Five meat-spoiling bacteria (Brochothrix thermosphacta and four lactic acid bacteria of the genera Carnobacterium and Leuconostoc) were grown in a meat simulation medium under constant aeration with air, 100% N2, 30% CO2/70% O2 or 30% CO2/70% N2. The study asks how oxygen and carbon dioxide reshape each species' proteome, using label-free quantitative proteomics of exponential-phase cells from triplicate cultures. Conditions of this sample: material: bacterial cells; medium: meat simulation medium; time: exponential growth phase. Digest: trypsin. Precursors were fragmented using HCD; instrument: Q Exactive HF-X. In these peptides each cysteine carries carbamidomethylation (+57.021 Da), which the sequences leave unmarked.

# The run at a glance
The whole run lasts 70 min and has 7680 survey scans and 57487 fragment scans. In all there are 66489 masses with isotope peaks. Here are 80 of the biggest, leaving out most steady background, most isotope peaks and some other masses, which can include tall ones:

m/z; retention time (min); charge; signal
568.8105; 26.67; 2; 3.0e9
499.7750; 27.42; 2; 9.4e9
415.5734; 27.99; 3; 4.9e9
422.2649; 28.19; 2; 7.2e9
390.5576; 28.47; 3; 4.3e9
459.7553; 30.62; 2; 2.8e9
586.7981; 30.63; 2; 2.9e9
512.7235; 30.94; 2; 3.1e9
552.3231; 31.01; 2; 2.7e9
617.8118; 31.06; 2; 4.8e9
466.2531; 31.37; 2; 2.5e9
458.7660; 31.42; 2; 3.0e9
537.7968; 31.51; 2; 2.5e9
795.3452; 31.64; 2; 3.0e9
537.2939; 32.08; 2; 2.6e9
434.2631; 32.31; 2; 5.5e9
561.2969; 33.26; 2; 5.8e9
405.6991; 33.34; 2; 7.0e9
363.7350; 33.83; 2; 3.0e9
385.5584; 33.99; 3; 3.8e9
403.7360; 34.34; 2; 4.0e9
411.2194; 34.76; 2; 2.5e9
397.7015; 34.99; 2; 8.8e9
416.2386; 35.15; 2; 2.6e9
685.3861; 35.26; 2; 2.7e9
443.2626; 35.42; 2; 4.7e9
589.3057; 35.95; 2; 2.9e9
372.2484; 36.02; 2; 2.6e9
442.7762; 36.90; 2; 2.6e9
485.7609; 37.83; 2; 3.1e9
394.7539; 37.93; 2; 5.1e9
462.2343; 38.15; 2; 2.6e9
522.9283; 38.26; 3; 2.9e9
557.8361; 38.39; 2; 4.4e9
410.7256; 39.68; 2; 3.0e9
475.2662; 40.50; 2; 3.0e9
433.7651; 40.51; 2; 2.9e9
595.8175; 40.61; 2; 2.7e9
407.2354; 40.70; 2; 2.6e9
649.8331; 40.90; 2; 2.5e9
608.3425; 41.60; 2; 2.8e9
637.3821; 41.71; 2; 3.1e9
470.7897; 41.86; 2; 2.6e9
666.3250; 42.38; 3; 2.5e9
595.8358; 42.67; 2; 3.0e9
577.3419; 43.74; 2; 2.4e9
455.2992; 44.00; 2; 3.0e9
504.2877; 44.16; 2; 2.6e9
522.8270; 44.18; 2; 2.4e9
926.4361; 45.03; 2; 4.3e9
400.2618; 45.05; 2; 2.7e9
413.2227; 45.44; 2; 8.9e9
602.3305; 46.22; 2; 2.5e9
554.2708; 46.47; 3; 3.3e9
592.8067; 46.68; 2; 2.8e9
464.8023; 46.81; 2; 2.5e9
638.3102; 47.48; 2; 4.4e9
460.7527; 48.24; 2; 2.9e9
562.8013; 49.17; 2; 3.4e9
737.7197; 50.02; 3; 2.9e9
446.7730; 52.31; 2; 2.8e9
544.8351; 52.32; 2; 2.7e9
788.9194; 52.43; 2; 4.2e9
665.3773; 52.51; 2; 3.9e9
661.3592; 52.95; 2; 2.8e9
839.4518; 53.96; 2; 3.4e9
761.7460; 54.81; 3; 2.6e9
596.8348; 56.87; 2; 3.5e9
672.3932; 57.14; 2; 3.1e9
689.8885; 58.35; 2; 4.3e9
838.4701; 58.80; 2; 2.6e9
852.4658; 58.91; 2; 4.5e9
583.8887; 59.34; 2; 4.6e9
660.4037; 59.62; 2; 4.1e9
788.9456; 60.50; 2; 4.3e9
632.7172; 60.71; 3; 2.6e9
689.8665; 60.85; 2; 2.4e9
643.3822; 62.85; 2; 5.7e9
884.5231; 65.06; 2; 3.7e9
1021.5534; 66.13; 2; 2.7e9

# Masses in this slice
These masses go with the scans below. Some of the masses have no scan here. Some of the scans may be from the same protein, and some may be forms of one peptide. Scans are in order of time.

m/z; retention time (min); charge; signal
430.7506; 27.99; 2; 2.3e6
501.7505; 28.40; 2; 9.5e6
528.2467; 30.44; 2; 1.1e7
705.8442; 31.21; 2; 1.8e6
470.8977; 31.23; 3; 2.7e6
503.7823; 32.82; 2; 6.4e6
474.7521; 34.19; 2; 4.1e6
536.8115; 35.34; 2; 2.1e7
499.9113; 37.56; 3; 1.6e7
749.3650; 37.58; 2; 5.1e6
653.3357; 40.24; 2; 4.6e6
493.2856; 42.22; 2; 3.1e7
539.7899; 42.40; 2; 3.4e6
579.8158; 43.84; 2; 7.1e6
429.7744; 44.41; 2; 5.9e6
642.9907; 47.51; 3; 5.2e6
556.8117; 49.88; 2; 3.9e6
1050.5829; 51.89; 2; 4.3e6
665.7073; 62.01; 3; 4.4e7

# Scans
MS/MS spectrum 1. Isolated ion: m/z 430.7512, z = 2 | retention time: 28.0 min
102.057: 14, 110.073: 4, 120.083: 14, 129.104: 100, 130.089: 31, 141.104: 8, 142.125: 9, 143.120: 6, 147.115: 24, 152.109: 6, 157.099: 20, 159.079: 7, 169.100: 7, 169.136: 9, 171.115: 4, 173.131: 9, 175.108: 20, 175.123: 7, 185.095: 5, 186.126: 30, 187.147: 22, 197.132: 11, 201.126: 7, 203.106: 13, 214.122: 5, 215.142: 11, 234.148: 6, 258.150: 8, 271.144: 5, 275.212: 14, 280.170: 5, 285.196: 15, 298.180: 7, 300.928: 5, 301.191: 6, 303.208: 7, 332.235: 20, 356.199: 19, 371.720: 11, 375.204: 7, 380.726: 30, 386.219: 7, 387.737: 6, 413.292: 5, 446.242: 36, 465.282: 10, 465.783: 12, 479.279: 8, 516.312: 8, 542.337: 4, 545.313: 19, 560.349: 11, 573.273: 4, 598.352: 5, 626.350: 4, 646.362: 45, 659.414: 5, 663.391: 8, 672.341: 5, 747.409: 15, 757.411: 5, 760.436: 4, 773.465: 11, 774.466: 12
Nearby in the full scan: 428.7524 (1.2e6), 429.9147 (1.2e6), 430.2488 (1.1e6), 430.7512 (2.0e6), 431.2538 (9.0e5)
Peak annotations:
175.123	y(1) +R
375.204	y(3) +AE
446.242	y(4) +A
545.313	y(5) +V
646.362	y(6) +T
747.409	y(7) +T
215.142	b(2) +LT
197.132	b(2)-H2O
298.180	b(3)-H2O
187.147	a(2)
102.057	imm(E)
Putative IDs:
1. LTTVAAER (prob. 0.95)
Protein: Putative pre-16S rRNA nuclease (rsmF, A0A1D2KAB7)

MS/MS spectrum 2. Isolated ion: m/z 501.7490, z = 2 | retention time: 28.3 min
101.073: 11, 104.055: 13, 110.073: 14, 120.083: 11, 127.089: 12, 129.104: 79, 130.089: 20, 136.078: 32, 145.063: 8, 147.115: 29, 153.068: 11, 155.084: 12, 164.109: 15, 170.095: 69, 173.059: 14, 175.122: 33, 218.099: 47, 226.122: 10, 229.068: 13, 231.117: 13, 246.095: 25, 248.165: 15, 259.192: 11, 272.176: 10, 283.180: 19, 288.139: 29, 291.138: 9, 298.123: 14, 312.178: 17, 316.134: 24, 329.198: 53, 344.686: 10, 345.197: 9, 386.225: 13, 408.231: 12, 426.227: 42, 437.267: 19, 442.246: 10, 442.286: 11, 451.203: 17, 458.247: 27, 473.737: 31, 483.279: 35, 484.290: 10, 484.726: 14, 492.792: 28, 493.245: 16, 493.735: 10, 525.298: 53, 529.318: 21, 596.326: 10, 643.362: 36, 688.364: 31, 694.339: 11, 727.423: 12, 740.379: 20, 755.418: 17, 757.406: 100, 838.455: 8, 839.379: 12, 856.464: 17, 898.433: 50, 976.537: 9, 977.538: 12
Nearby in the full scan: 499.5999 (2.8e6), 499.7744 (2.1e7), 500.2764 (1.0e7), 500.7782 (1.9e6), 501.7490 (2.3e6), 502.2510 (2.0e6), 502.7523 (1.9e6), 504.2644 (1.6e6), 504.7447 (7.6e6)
Peak annotations:
175.122	y(1) +R
272.176	y(2) +P
329.198	y(3) +G
442.286	y(4) +I
529.318	y(5) +S
643.362	y(6) +N
757.406	y(7) +N
246.095	b(2) +NM
740.379	y(7)-NH3
229.068	b(2)-NH3
218.099	a(2)
104.055	imm(M)
Putative IDs:
1. NMNNSIGPR (prob. 0.99)
Protein: Putative pre-16S rRNA nuclease (rsmF, A0A1D2KAB7)

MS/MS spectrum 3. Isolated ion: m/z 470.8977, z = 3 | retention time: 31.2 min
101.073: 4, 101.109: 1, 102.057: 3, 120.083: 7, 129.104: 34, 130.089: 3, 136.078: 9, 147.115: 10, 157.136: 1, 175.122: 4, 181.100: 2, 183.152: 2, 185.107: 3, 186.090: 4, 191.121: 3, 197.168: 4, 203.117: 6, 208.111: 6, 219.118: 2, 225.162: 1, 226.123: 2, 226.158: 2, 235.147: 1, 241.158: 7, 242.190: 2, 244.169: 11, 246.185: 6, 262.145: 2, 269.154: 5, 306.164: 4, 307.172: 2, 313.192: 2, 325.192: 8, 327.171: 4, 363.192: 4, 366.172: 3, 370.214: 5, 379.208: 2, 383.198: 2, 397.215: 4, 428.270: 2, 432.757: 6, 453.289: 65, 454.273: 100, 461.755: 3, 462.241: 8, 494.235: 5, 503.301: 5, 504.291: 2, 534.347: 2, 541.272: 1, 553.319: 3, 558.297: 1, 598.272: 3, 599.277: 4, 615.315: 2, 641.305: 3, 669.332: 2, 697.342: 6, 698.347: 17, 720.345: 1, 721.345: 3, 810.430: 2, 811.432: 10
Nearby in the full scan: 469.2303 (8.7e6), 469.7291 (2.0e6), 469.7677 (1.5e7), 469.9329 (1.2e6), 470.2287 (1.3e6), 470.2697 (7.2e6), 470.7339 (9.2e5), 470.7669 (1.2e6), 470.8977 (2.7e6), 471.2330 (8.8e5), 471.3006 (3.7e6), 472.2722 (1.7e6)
Peak annotations:
147.115	y(1) +K
262.145	y(2) +D
363.192	y(3) +T
494.235	y(4) +M
641.305	y(5) +F
226.158	b(2) +KP
541.272	b(5) +GEE
669.332	b(6) +Q
129.104	y(1)-H2O
130.089	y(1)-NH3
101.109	a(1)
101.073	imm(Q)
102.057	imm(E)
120.083	imm(F)
Putative IDs:
1. KPGEEQTFMTDK (prob. 0.90)
Protein: Uncharacterized protein (CNY62_00695, A0A1D2LUL0)

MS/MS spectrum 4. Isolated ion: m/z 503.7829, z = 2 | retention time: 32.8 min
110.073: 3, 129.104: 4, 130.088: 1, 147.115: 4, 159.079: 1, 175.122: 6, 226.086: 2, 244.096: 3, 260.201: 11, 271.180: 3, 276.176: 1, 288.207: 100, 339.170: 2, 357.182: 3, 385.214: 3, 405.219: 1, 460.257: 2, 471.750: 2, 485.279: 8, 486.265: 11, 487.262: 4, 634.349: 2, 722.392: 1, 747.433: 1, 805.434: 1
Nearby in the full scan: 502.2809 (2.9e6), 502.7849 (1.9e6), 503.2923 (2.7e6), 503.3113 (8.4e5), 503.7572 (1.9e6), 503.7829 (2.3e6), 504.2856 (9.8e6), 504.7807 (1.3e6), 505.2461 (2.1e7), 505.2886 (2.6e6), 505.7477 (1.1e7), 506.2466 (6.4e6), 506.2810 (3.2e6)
Peak annotations:
147.115	y(1) +K
260.201	y(2) +L
634.349	y(6)
747.433	y(7) +L
159.079	b(2) +TG
129.104	y(1)-H2O
130.088	y(1)-NH3
Putative IDs:
1. TGTLTSGELK (prob. 0.90)
Protein: Magnesium-transporting ATPase (CNY62_00065, A0A1D2LL14)

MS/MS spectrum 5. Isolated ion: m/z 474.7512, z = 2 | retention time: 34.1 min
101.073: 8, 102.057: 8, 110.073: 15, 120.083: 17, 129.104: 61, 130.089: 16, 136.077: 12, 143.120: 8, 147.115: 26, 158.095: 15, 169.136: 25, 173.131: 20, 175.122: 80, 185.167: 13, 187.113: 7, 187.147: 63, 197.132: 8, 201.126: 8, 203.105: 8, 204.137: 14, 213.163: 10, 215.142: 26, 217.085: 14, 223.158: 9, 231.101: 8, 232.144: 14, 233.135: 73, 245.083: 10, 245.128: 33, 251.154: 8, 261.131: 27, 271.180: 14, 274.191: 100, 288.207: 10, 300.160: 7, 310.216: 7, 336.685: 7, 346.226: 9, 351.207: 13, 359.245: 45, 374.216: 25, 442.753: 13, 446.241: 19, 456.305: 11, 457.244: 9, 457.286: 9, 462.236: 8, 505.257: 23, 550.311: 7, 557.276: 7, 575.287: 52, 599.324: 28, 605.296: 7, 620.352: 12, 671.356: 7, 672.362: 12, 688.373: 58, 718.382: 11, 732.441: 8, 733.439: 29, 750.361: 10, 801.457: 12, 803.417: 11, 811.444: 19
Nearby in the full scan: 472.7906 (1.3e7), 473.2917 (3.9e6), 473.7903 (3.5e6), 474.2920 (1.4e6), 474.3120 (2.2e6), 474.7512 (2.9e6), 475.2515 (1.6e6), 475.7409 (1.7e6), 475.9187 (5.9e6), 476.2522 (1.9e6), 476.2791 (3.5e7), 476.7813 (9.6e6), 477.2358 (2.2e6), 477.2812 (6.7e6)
Peak annotations:
175.122	y(1) +R
274.191	y(2) +V
446.241	y(4) +GD
575.287	y(5) +E
688.373	y(6) +I
801.457	y(7) +L
261.131	b(2) +M(+15.99)L
374.216	b(3) +I
158.095	y(1)-NH3
557.276	y(5)-H2O
197.132	b(2)-CH4SO
310.216	b(3)-CH4SO
233.135	a(2)
442.753	precursor-CH4SO++
300.160	internal-IEG
102.057	imm(E)
Putative IDs:
1. M(+15.99)LIEGDVR (prob. 0.99)
Protein: Putative pre-16S rRNA nuclease (rsmF, A0A1D2KAB7)

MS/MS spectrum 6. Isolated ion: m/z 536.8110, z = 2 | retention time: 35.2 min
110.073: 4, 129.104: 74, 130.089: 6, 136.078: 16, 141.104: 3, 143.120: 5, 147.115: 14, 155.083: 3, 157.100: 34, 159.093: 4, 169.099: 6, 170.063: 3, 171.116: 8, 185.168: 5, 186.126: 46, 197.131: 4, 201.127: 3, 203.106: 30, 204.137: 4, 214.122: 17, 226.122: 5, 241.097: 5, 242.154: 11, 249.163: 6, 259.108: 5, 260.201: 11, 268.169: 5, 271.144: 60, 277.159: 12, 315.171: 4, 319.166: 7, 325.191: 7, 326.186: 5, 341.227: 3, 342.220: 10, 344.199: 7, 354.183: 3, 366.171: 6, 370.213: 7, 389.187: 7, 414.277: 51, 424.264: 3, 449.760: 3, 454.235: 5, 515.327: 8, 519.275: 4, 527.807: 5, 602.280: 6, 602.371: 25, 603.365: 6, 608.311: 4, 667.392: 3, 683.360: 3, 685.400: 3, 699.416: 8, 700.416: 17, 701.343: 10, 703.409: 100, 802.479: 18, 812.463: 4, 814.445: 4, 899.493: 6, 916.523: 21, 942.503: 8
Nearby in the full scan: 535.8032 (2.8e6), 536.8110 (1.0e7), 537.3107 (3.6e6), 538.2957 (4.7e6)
Peak annotations:
147.115	y(1) +K
260.201	y(2) +I
414.277	y(4) +PG
515.327	y(5) +T
703.409	y(7) +TS
802.479	y(8) +V
916.523	y(9) +N
157.100	b(2) +GV
271.144	b(3) +N
370.213	b(4) +V
130.089	y(1)-NH3
249.163	y(5)-H2O++
685.400	y(7)-H2O
899.493	y(9)-NH3
449.760	y(9)-H2O++
454.235	b(5)-NH3
129.104	a(2)
342.220	a(4)
527.807	precursor-H2O++
143.120	internal-GI-CO
155.083	internal-PG
171.116	internal-GI
186.126	internal-VN-CO
201.127	internal-VT
214.122	internal-VN
268.169	internal-PGI
315.171	internal-NVT
Putative IDs:
1. GVNVTSTPGIK (prob. 0.99)
Protein: Deglycase general stress protecting enzyme (pfpI, A0A1D2L6T8)

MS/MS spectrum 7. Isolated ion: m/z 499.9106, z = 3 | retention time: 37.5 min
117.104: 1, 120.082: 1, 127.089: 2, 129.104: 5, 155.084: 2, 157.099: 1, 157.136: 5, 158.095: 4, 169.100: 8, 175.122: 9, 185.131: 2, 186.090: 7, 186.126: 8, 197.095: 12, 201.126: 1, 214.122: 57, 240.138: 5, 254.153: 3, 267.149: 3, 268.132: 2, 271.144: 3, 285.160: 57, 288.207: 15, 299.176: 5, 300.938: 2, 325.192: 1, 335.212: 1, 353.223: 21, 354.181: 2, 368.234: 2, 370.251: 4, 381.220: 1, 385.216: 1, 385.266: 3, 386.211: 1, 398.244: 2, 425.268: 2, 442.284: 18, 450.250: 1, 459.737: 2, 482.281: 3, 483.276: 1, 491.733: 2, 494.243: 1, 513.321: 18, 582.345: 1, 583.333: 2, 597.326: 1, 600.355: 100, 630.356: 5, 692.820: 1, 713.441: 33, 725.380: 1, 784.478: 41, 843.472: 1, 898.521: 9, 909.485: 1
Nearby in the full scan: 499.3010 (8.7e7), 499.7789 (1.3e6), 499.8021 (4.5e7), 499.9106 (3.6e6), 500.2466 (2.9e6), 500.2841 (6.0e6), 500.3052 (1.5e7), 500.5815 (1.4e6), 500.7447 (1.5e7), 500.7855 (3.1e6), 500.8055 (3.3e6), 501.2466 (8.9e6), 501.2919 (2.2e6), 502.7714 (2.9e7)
Peak annotations:
175.122	y(1) +R
494.243	y(4) +GFD
692.820	y(11)++
158.095	y(1)-NH3
120.082	imm(F)
Putative IDs:
1. INEEKENFGFDR (prob. 0.90)
Protein: Putative pre-16S rRNA nuclease (rsmF, A0A1D2KAB7)

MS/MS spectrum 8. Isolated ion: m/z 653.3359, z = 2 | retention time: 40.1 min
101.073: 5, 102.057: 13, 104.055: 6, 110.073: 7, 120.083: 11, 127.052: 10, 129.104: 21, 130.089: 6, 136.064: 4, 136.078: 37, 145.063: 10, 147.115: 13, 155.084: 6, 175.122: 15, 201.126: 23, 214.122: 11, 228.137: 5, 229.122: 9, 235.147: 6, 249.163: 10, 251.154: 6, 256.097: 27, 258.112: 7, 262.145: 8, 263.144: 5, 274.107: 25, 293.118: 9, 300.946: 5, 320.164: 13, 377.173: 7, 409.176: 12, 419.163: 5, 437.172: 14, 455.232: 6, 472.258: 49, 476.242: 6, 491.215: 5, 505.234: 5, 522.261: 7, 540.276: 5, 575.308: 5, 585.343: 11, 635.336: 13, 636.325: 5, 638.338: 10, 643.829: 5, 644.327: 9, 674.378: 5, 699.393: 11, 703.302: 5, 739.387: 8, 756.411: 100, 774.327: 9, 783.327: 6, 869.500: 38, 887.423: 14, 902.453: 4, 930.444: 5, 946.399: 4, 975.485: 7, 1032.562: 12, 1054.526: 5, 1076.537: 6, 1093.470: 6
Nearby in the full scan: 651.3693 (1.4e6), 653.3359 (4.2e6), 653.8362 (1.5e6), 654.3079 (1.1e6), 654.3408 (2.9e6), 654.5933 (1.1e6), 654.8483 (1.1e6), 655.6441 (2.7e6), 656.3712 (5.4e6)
Peak annotations:
175.122	y(1) +R
472.258	y(4) +PAE
585.343	y(5) +I
699.393	y(6) +N
756.411	y(7) +G
869.500	y(8) +I
1032.562	y(9) +Y
145.063	b(2) +GS
274.107	b(3) +E
437.172	b(4) +Y
455.232	y(4)-NH3
739.387	y(7)-NH3
127.052	b(2)-H2O
256.097	b(3)-H2O
419.163	b(4)-H2O
409.176	a(4)
644.327	precursor-H2O++
228.137	internal-NI
293.118	internal-EY
102.057	imm(E)
136.078	imm(Y)
Putative IDs:
1. GSEYIGNIPAER (prob. 0.99)
Protein: DUF3173 domain-containing protein (CNY62_07635, A0A1D2LEU8)

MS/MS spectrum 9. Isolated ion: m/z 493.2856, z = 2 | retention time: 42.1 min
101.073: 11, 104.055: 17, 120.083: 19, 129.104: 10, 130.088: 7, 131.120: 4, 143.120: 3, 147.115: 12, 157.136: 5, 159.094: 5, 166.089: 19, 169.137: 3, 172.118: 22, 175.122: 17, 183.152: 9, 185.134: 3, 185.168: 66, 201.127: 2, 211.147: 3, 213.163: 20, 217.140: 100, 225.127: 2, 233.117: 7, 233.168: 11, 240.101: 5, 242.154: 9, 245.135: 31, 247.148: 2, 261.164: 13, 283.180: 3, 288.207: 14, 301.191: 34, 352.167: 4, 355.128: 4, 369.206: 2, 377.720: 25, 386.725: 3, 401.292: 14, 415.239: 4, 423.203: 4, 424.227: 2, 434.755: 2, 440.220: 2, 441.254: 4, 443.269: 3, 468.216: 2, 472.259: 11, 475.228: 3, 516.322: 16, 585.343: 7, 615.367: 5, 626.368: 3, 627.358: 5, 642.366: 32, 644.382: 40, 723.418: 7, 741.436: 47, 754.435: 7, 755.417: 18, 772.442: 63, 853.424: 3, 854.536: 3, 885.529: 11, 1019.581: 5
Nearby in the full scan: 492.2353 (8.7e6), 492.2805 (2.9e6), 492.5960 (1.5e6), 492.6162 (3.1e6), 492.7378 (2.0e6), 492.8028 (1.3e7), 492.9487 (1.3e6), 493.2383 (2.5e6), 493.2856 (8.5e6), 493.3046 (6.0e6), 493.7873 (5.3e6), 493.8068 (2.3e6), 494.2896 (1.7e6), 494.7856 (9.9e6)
Peak annotations:
147.115	y(1) +K
301.191	y(3) +PG
415.239	y(4) +N
472.259	y(5) +G
585.343	y(6) +L
642.366	y(7) +G
741.436	y(8) +V
245.135	b(2) +MI
129.104	y(1)-H2O
130.088	y(1)-NH3
283.180	y(3)-H2O
217.140	a(2)
104.055	imm(M)
Putative IDs:
1. MIVGLGNPGK (prob. 0.99)
Protein: Peptidyl-tRNA hydrolase (pth, A0A1D2L0H7)

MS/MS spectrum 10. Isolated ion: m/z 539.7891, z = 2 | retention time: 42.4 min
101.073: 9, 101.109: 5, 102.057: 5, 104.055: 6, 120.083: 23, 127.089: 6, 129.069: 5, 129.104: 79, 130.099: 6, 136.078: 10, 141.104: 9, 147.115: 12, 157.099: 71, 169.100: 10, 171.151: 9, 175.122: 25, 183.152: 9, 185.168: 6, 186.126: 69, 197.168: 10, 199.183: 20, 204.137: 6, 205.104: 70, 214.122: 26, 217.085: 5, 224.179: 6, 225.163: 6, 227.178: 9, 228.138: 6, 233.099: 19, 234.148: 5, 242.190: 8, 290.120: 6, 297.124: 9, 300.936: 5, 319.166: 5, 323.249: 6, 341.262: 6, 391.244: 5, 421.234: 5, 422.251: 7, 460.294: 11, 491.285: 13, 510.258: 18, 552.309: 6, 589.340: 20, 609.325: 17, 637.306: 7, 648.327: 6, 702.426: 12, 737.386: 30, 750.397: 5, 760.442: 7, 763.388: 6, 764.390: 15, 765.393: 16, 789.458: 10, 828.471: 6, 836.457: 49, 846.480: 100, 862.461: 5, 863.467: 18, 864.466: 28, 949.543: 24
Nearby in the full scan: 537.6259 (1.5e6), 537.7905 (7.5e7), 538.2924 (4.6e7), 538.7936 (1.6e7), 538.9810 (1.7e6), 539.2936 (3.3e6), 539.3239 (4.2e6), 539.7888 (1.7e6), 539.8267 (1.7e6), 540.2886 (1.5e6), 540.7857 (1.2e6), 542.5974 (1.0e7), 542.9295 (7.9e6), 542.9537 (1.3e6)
Peak annotations:
175.122	y(1) +R
460.294	y(4) +TLA
589.340	y(5) +E
702.426	y(6) +I
789.458	y(7) +S
846.480	y(8) +G
233.099	b(2) +TM
290.120	b(3) +G
828.471	y(8)-H2O
205.104	a(2)
102.057	imm(E)
104.055	imm(M)
Putative IDs:
1. TMGSIETLAR (prob. 0.99)
Protein: Magnesium-transporting ATPase (CNY62_00065, A0A1D2LL14)
Probably mixed in: KLVQVGFMR, 2+, precursor 539.32. Ions: b(2) 242.190, b(3) 341.262, y(4) 510.258, y(5) 609.325, y(6) 737.386, y(7) 836.457, y(8) 949.543

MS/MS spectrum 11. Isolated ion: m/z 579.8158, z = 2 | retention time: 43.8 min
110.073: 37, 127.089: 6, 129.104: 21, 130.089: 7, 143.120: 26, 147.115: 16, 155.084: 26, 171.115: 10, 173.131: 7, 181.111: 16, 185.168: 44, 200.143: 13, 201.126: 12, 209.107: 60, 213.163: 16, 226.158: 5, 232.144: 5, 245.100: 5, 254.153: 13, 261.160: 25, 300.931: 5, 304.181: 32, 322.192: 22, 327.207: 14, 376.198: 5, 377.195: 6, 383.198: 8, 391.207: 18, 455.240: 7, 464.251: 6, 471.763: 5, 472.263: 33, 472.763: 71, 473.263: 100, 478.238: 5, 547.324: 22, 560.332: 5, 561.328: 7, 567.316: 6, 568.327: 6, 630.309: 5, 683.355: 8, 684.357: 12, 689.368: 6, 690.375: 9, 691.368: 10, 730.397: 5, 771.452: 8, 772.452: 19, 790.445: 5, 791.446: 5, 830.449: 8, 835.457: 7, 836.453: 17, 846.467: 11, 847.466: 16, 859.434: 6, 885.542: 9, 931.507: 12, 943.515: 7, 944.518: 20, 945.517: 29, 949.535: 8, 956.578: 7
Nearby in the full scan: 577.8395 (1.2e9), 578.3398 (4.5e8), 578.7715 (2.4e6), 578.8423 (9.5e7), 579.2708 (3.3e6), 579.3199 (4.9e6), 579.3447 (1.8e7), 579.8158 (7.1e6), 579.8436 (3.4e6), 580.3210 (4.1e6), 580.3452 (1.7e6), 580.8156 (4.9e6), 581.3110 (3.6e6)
Peak annotations: no assignments
Putative IDs: unidentified

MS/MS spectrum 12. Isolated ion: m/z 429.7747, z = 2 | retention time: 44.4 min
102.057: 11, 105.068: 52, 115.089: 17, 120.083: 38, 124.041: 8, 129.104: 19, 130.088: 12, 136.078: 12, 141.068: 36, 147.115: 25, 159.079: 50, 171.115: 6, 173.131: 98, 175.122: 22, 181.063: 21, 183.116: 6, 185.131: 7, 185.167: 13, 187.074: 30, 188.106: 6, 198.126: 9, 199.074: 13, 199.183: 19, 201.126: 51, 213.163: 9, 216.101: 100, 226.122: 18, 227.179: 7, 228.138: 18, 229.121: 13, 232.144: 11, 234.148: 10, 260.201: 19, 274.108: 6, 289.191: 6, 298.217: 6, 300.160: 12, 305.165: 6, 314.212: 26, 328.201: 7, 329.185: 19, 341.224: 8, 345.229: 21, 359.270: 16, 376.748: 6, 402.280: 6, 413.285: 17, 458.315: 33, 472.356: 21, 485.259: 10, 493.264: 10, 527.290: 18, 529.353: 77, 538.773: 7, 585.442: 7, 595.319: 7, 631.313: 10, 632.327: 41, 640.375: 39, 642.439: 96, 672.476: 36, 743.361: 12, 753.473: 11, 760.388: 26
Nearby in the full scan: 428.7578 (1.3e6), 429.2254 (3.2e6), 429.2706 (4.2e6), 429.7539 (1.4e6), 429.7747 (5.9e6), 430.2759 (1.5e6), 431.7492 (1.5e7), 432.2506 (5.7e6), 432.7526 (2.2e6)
Peak annotations:
147.115	y(1) +K
260.201	y(2) +I
359.270	y(3) +V
472.356	y(4) +I
585.442	y(5) +I
672.476	y(6) +S
187.074	b(2) +GE
274.108	b(3) +S
129.104	y(1)-H2O
130.088	y(1)-NH3
159.079	a(2)
102.057	imm(E)
Putative IDs:
1. GESIIVIK (prob. 0.99)
Protein: Uncharacterized protein (CNY62_00695, A0A1D2LUL0)

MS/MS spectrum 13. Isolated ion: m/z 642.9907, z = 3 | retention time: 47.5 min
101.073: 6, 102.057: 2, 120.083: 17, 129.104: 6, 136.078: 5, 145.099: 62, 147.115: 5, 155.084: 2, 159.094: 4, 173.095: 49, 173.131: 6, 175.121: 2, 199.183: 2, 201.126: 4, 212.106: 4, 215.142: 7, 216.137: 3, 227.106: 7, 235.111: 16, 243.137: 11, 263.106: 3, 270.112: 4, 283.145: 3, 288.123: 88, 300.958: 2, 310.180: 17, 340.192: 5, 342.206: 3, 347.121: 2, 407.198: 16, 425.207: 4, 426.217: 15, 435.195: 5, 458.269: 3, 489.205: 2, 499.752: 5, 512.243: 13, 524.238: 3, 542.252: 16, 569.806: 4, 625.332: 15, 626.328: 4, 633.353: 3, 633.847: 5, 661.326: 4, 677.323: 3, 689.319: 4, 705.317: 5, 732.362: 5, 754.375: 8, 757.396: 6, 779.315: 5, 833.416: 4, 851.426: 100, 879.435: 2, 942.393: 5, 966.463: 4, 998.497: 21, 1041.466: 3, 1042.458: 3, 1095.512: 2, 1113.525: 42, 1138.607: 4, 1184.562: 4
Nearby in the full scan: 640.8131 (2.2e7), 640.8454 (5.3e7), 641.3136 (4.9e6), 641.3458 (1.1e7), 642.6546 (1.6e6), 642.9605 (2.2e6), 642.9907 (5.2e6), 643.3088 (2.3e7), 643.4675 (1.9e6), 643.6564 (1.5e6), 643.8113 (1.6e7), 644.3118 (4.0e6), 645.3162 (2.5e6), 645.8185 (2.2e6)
Peak annotations:
175.121	y(1) +R
661.326	y(5)
732.362	y(6) +A
879.435	y(7) +F
966.463	y(8) +S
102.057	imm(E)
120.083	imm(F)
136.078	imm(Y)
Putative IDs:
1. ADKNTYPGLSFAEVEER isolated at M+1 (prob. 0.65)
Protein: Magnesium-transporting ATPase (CNY62_00065, A0A1D2LL14), if the peptide is right

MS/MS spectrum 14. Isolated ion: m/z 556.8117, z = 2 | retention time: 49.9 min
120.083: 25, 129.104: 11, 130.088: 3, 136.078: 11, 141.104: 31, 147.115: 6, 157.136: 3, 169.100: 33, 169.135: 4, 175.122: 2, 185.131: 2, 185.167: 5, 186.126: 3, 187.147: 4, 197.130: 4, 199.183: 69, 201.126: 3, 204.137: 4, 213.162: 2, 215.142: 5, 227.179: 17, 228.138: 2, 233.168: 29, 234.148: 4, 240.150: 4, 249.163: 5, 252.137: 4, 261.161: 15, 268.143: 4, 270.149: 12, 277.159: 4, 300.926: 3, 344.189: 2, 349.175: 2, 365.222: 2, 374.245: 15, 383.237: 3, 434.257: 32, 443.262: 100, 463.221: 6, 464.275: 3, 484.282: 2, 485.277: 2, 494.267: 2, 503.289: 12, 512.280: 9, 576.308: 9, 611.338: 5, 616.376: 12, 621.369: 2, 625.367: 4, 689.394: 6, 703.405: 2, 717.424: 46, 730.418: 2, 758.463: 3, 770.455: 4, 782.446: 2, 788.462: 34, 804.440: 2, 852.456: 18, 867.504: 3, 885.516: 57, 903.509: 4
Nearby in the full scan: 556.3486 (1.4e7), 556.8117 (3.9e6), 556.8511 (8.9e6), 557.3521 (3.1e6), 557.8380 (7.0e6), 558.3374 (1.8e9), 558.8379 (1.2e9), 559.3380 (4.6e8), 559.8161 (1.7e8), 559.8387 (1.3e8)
Peak annotations:
147.115	y(1) +K
234.148	y(2) +S
349.175	y(3) +D
463.221	y(4) +N
576.308	y(5) +I
689.394	y(6) +L
852.456	y(7) +Y
261.161	b(2) +FI
129.104	y(1)-H2O
130.088	y(1)-NH3
233.168	a(2)
120.083	imm(F)
136.078	imm(Y)
Putative IDs:
1. FIYLINDSK (prob. 0.99)
Protein: Uncharacterized protein (BTBSAS_10130, A0A2X0QX49)
Probably mixed in: LIPATLELGGK, 2+, precursor 556.35. Ions: y(2) 204.137, b(2) 227.179, y(4) 374.245, y(5) 503.289, y(6) 616.376, y(7) 717.424, y(8) 788.462, y(9) 885.516

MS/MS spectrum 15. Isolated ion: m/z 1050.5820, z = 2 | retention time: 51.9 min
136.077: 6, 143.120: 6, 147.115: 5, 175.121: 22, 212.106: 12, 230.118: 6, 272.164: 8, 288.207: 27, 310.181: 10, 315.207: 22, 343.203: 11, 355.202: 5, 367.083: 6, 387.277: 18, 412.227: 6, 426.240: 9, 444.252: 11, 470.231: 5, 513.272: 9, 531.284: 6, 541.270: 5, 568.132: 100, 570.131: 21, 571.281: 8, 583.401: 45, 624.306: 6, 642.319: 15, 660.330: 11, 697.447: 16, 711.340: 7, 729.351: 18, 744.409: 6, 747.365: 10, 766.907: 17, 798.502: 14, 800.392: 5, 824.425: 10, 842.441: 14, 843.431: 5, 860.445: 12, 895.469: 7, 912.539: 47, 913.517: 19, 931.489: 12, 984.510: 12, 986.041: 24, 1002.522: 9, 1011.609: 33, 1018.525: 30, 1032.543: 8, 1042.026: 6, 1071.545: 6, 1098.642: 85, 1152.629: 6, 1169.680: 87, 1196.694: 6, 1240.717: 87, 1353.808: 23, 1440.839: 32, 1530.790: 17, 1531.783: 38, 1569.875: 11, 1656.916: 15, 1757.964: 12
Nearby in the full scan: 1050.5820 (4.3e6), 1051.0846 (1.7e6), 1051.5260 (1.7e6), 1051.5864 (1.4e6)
Peak annotations:
175.121	y(1) +R
288.207	y(2) +I
387.277	y(3) +V
583.401	y(5) +PV
697.447	y(6) +N
798.502	y(7) +T
912.539	y(8) +N
1011.609	y(9) +V
1098.642	y(10) +S
1169.680	y(11) +A
1240.717	y(12) +A
1353.808	y(13) +L
1440.839	y(14) +S
1569.875	y(15) +E
1656.916	y(16) +S
1757.964	y(17) +T
230.118	b(3) +ATG
343.203	b(4) +I
444.252	b(5) +T
531.284	b(6) +S
660.330	b(7) +E
747.365	b(8) +S
860.445	b(9) +L
931.489	b(10) +A
1002.522	b(11) +A
212.106	b(3)-H2O
426.240	b(5)-H2O
513.272	b(6)-H2O
642.319	b(7)-H2O
729.351	b(8)-H2O
842.441	b(9)-H2O
984.510	b(11)-H2O
1071.545	b(12)-H2O
315.207	a(4)
272.164	internal-TGI
412.227	internal-TNPV
Putative IDs:
1. ATGITSESLAASVNTNPVVIR (prob. 0.99)
Protein: Rrf2 family transcriptional regulator (CNY62_08570, A0A1D2LF47)

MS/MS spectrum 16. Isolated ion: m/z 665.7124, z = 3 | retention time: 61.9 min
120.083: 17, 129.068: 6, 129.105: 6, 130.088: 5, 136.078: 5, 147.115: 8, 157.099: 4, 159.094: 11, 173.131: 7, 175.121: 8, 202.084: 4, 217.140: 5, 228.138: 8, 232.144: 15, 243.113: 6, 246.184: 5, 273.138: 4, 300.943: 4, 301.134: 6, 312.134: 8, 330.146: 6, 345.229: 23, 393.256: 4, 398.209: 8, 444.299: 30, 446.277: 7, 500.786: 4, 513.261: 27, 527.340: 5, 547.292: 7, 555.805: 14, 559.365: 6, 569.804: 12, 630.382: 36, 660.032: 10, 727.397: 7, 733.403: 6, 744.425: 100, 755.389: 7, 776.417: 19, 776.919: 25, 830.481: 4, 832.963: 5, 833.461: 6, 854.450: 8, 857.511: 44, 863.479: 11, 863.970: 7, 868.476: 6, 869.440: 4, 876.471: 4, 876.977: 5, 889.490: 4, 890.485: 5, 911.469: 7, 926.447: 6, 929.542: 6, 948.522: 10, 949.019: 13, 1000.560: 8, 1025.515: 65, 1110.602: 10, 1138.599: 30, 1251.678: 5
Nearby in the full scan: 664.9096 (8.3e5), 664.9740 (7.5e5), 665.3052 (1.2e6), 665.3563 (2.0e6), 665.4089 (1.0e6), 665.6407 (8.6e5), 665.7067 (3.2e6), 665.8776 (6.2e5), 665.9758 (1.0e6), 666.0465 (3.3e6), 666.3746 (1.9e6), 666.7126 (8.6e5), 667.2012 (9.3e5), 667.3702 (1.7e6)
Peak annotations:
175.121	y(1) +R
232.144	y(2) +G
345.229	y(3) +L
444.299	y(4) +V
630.382	y(5) +W
744.425	y(6) +N
857.511	y(7) +I
948.522	y(17)++
157.099	b(2) +VG
527.340	b(5) +ITR
854.450	b(8) +PDD
911.469	b(9) +G
1025.515	b(10) +N
513.261	b(10)++
1138.599	b(11) +I
569.804	b(11)++
1251.678	b(12) +I
776.417	b(14)++ +NW
727.397	y(6)-NH3
129.105	a(2)
1110.602	a(11)
660.032	precursor-NH3+++
228.138	internal-NI
273.138	internal-NW-CO
301.134	internal-NW
159.094	imm(W)
776.919	b(14)++ isotope
949.019	y(17)++ isotope
Putative IDs:
1. VGITRPDDGNIINWVLGR (prob. 0.90)
Protein: Peptidyl-tRNA hydrolase (pth, A0A1D2L0H7)

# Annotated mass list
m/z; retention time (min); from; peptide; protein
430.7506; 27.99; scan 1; LTTVAAER; rsmF
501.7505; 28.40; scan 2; NMNNSIGPR; rsmF
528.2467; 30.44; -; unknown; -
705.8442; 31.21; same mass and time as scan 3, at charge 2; KPGEEQTFMTDK; Uncharacterized protein (A0A1D2LUL0)
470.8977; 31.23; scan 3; KPGEEQTFMTDK; Uncharacterized protein (A0A1D2LUL0)
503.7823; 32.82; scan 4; TGTLTSGELK; Magnesium-transporting ATPase (A0A1D2LL14)
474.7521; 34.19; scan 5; M(+15.99)LIEGDVR; rsmF
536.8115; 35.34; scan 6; GVNVTSTPGIK; pfpI
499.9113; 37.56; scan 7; INEEKENFGFDR; rsmF
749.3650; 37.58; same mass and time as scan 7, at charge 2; INEEKENFGFDR; rsmF
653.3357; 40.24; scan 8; GSEYIGNIPAER; DUF3173 domain-containing protein (A0A1D2LEU8)
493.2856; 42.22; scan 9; MIVGLGNPGK; pth
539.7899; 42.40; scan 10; TMGSIETLAR; Magnesium-transporting ATPase (A0A1D2LL14)
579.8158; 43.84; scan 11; unknown; -
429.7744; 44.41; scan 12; GESIIVIK; Uncharacterized protein (A0A1D2LUL0)
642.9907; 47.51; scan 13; ADKNTYPGLSFAEVEER isolated at M+1 (uncertain); Magnesium-transporting ATPase (A0A1D2LL14), if the peptide is right
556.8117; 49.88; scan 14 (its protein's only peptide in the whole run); FIYLINDSK; Uncharacterized protein (A0A2X0QX49) (rests on one peptide)
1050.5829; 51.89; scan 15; ATGITSESLAASVNTNPVVIR; Rrf2 family transcriptional regulator (A0A1D2LF47)
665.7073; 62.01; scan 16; VGITRPDDGNIINWVLGR; pth

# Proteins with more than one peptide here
- Scans 1, 2, 5 and 7: 4 peptides of Putative pre-16S rRNA nuclease (rsmF, A0A1D2KAB7). These scans cover residues 33-44, 64-72 and 98-113 of its 138 residues.
- Scans 3 and 12: 2 peptides of Uncharacterized protein (CNY62_00695, A0A1D2LUL0). These scans cover residues 127-138 and 162-169 of its 177 residues.
- Scans 4 and 10: 2 peptides of Magnesium-transporting ATPase (CNY62_00065, A0A1D2LL14). These scans cover residues 283-292 and 301-310 of its 777 residues. Scan 13 may belong here too.
- Scans 9 and 16: 2 peptides of Peptidyl-tRNA hydrolase (pth, A0A1D2L0H7). These scans cover residues 3-12 and 131-148 of its 188 residues.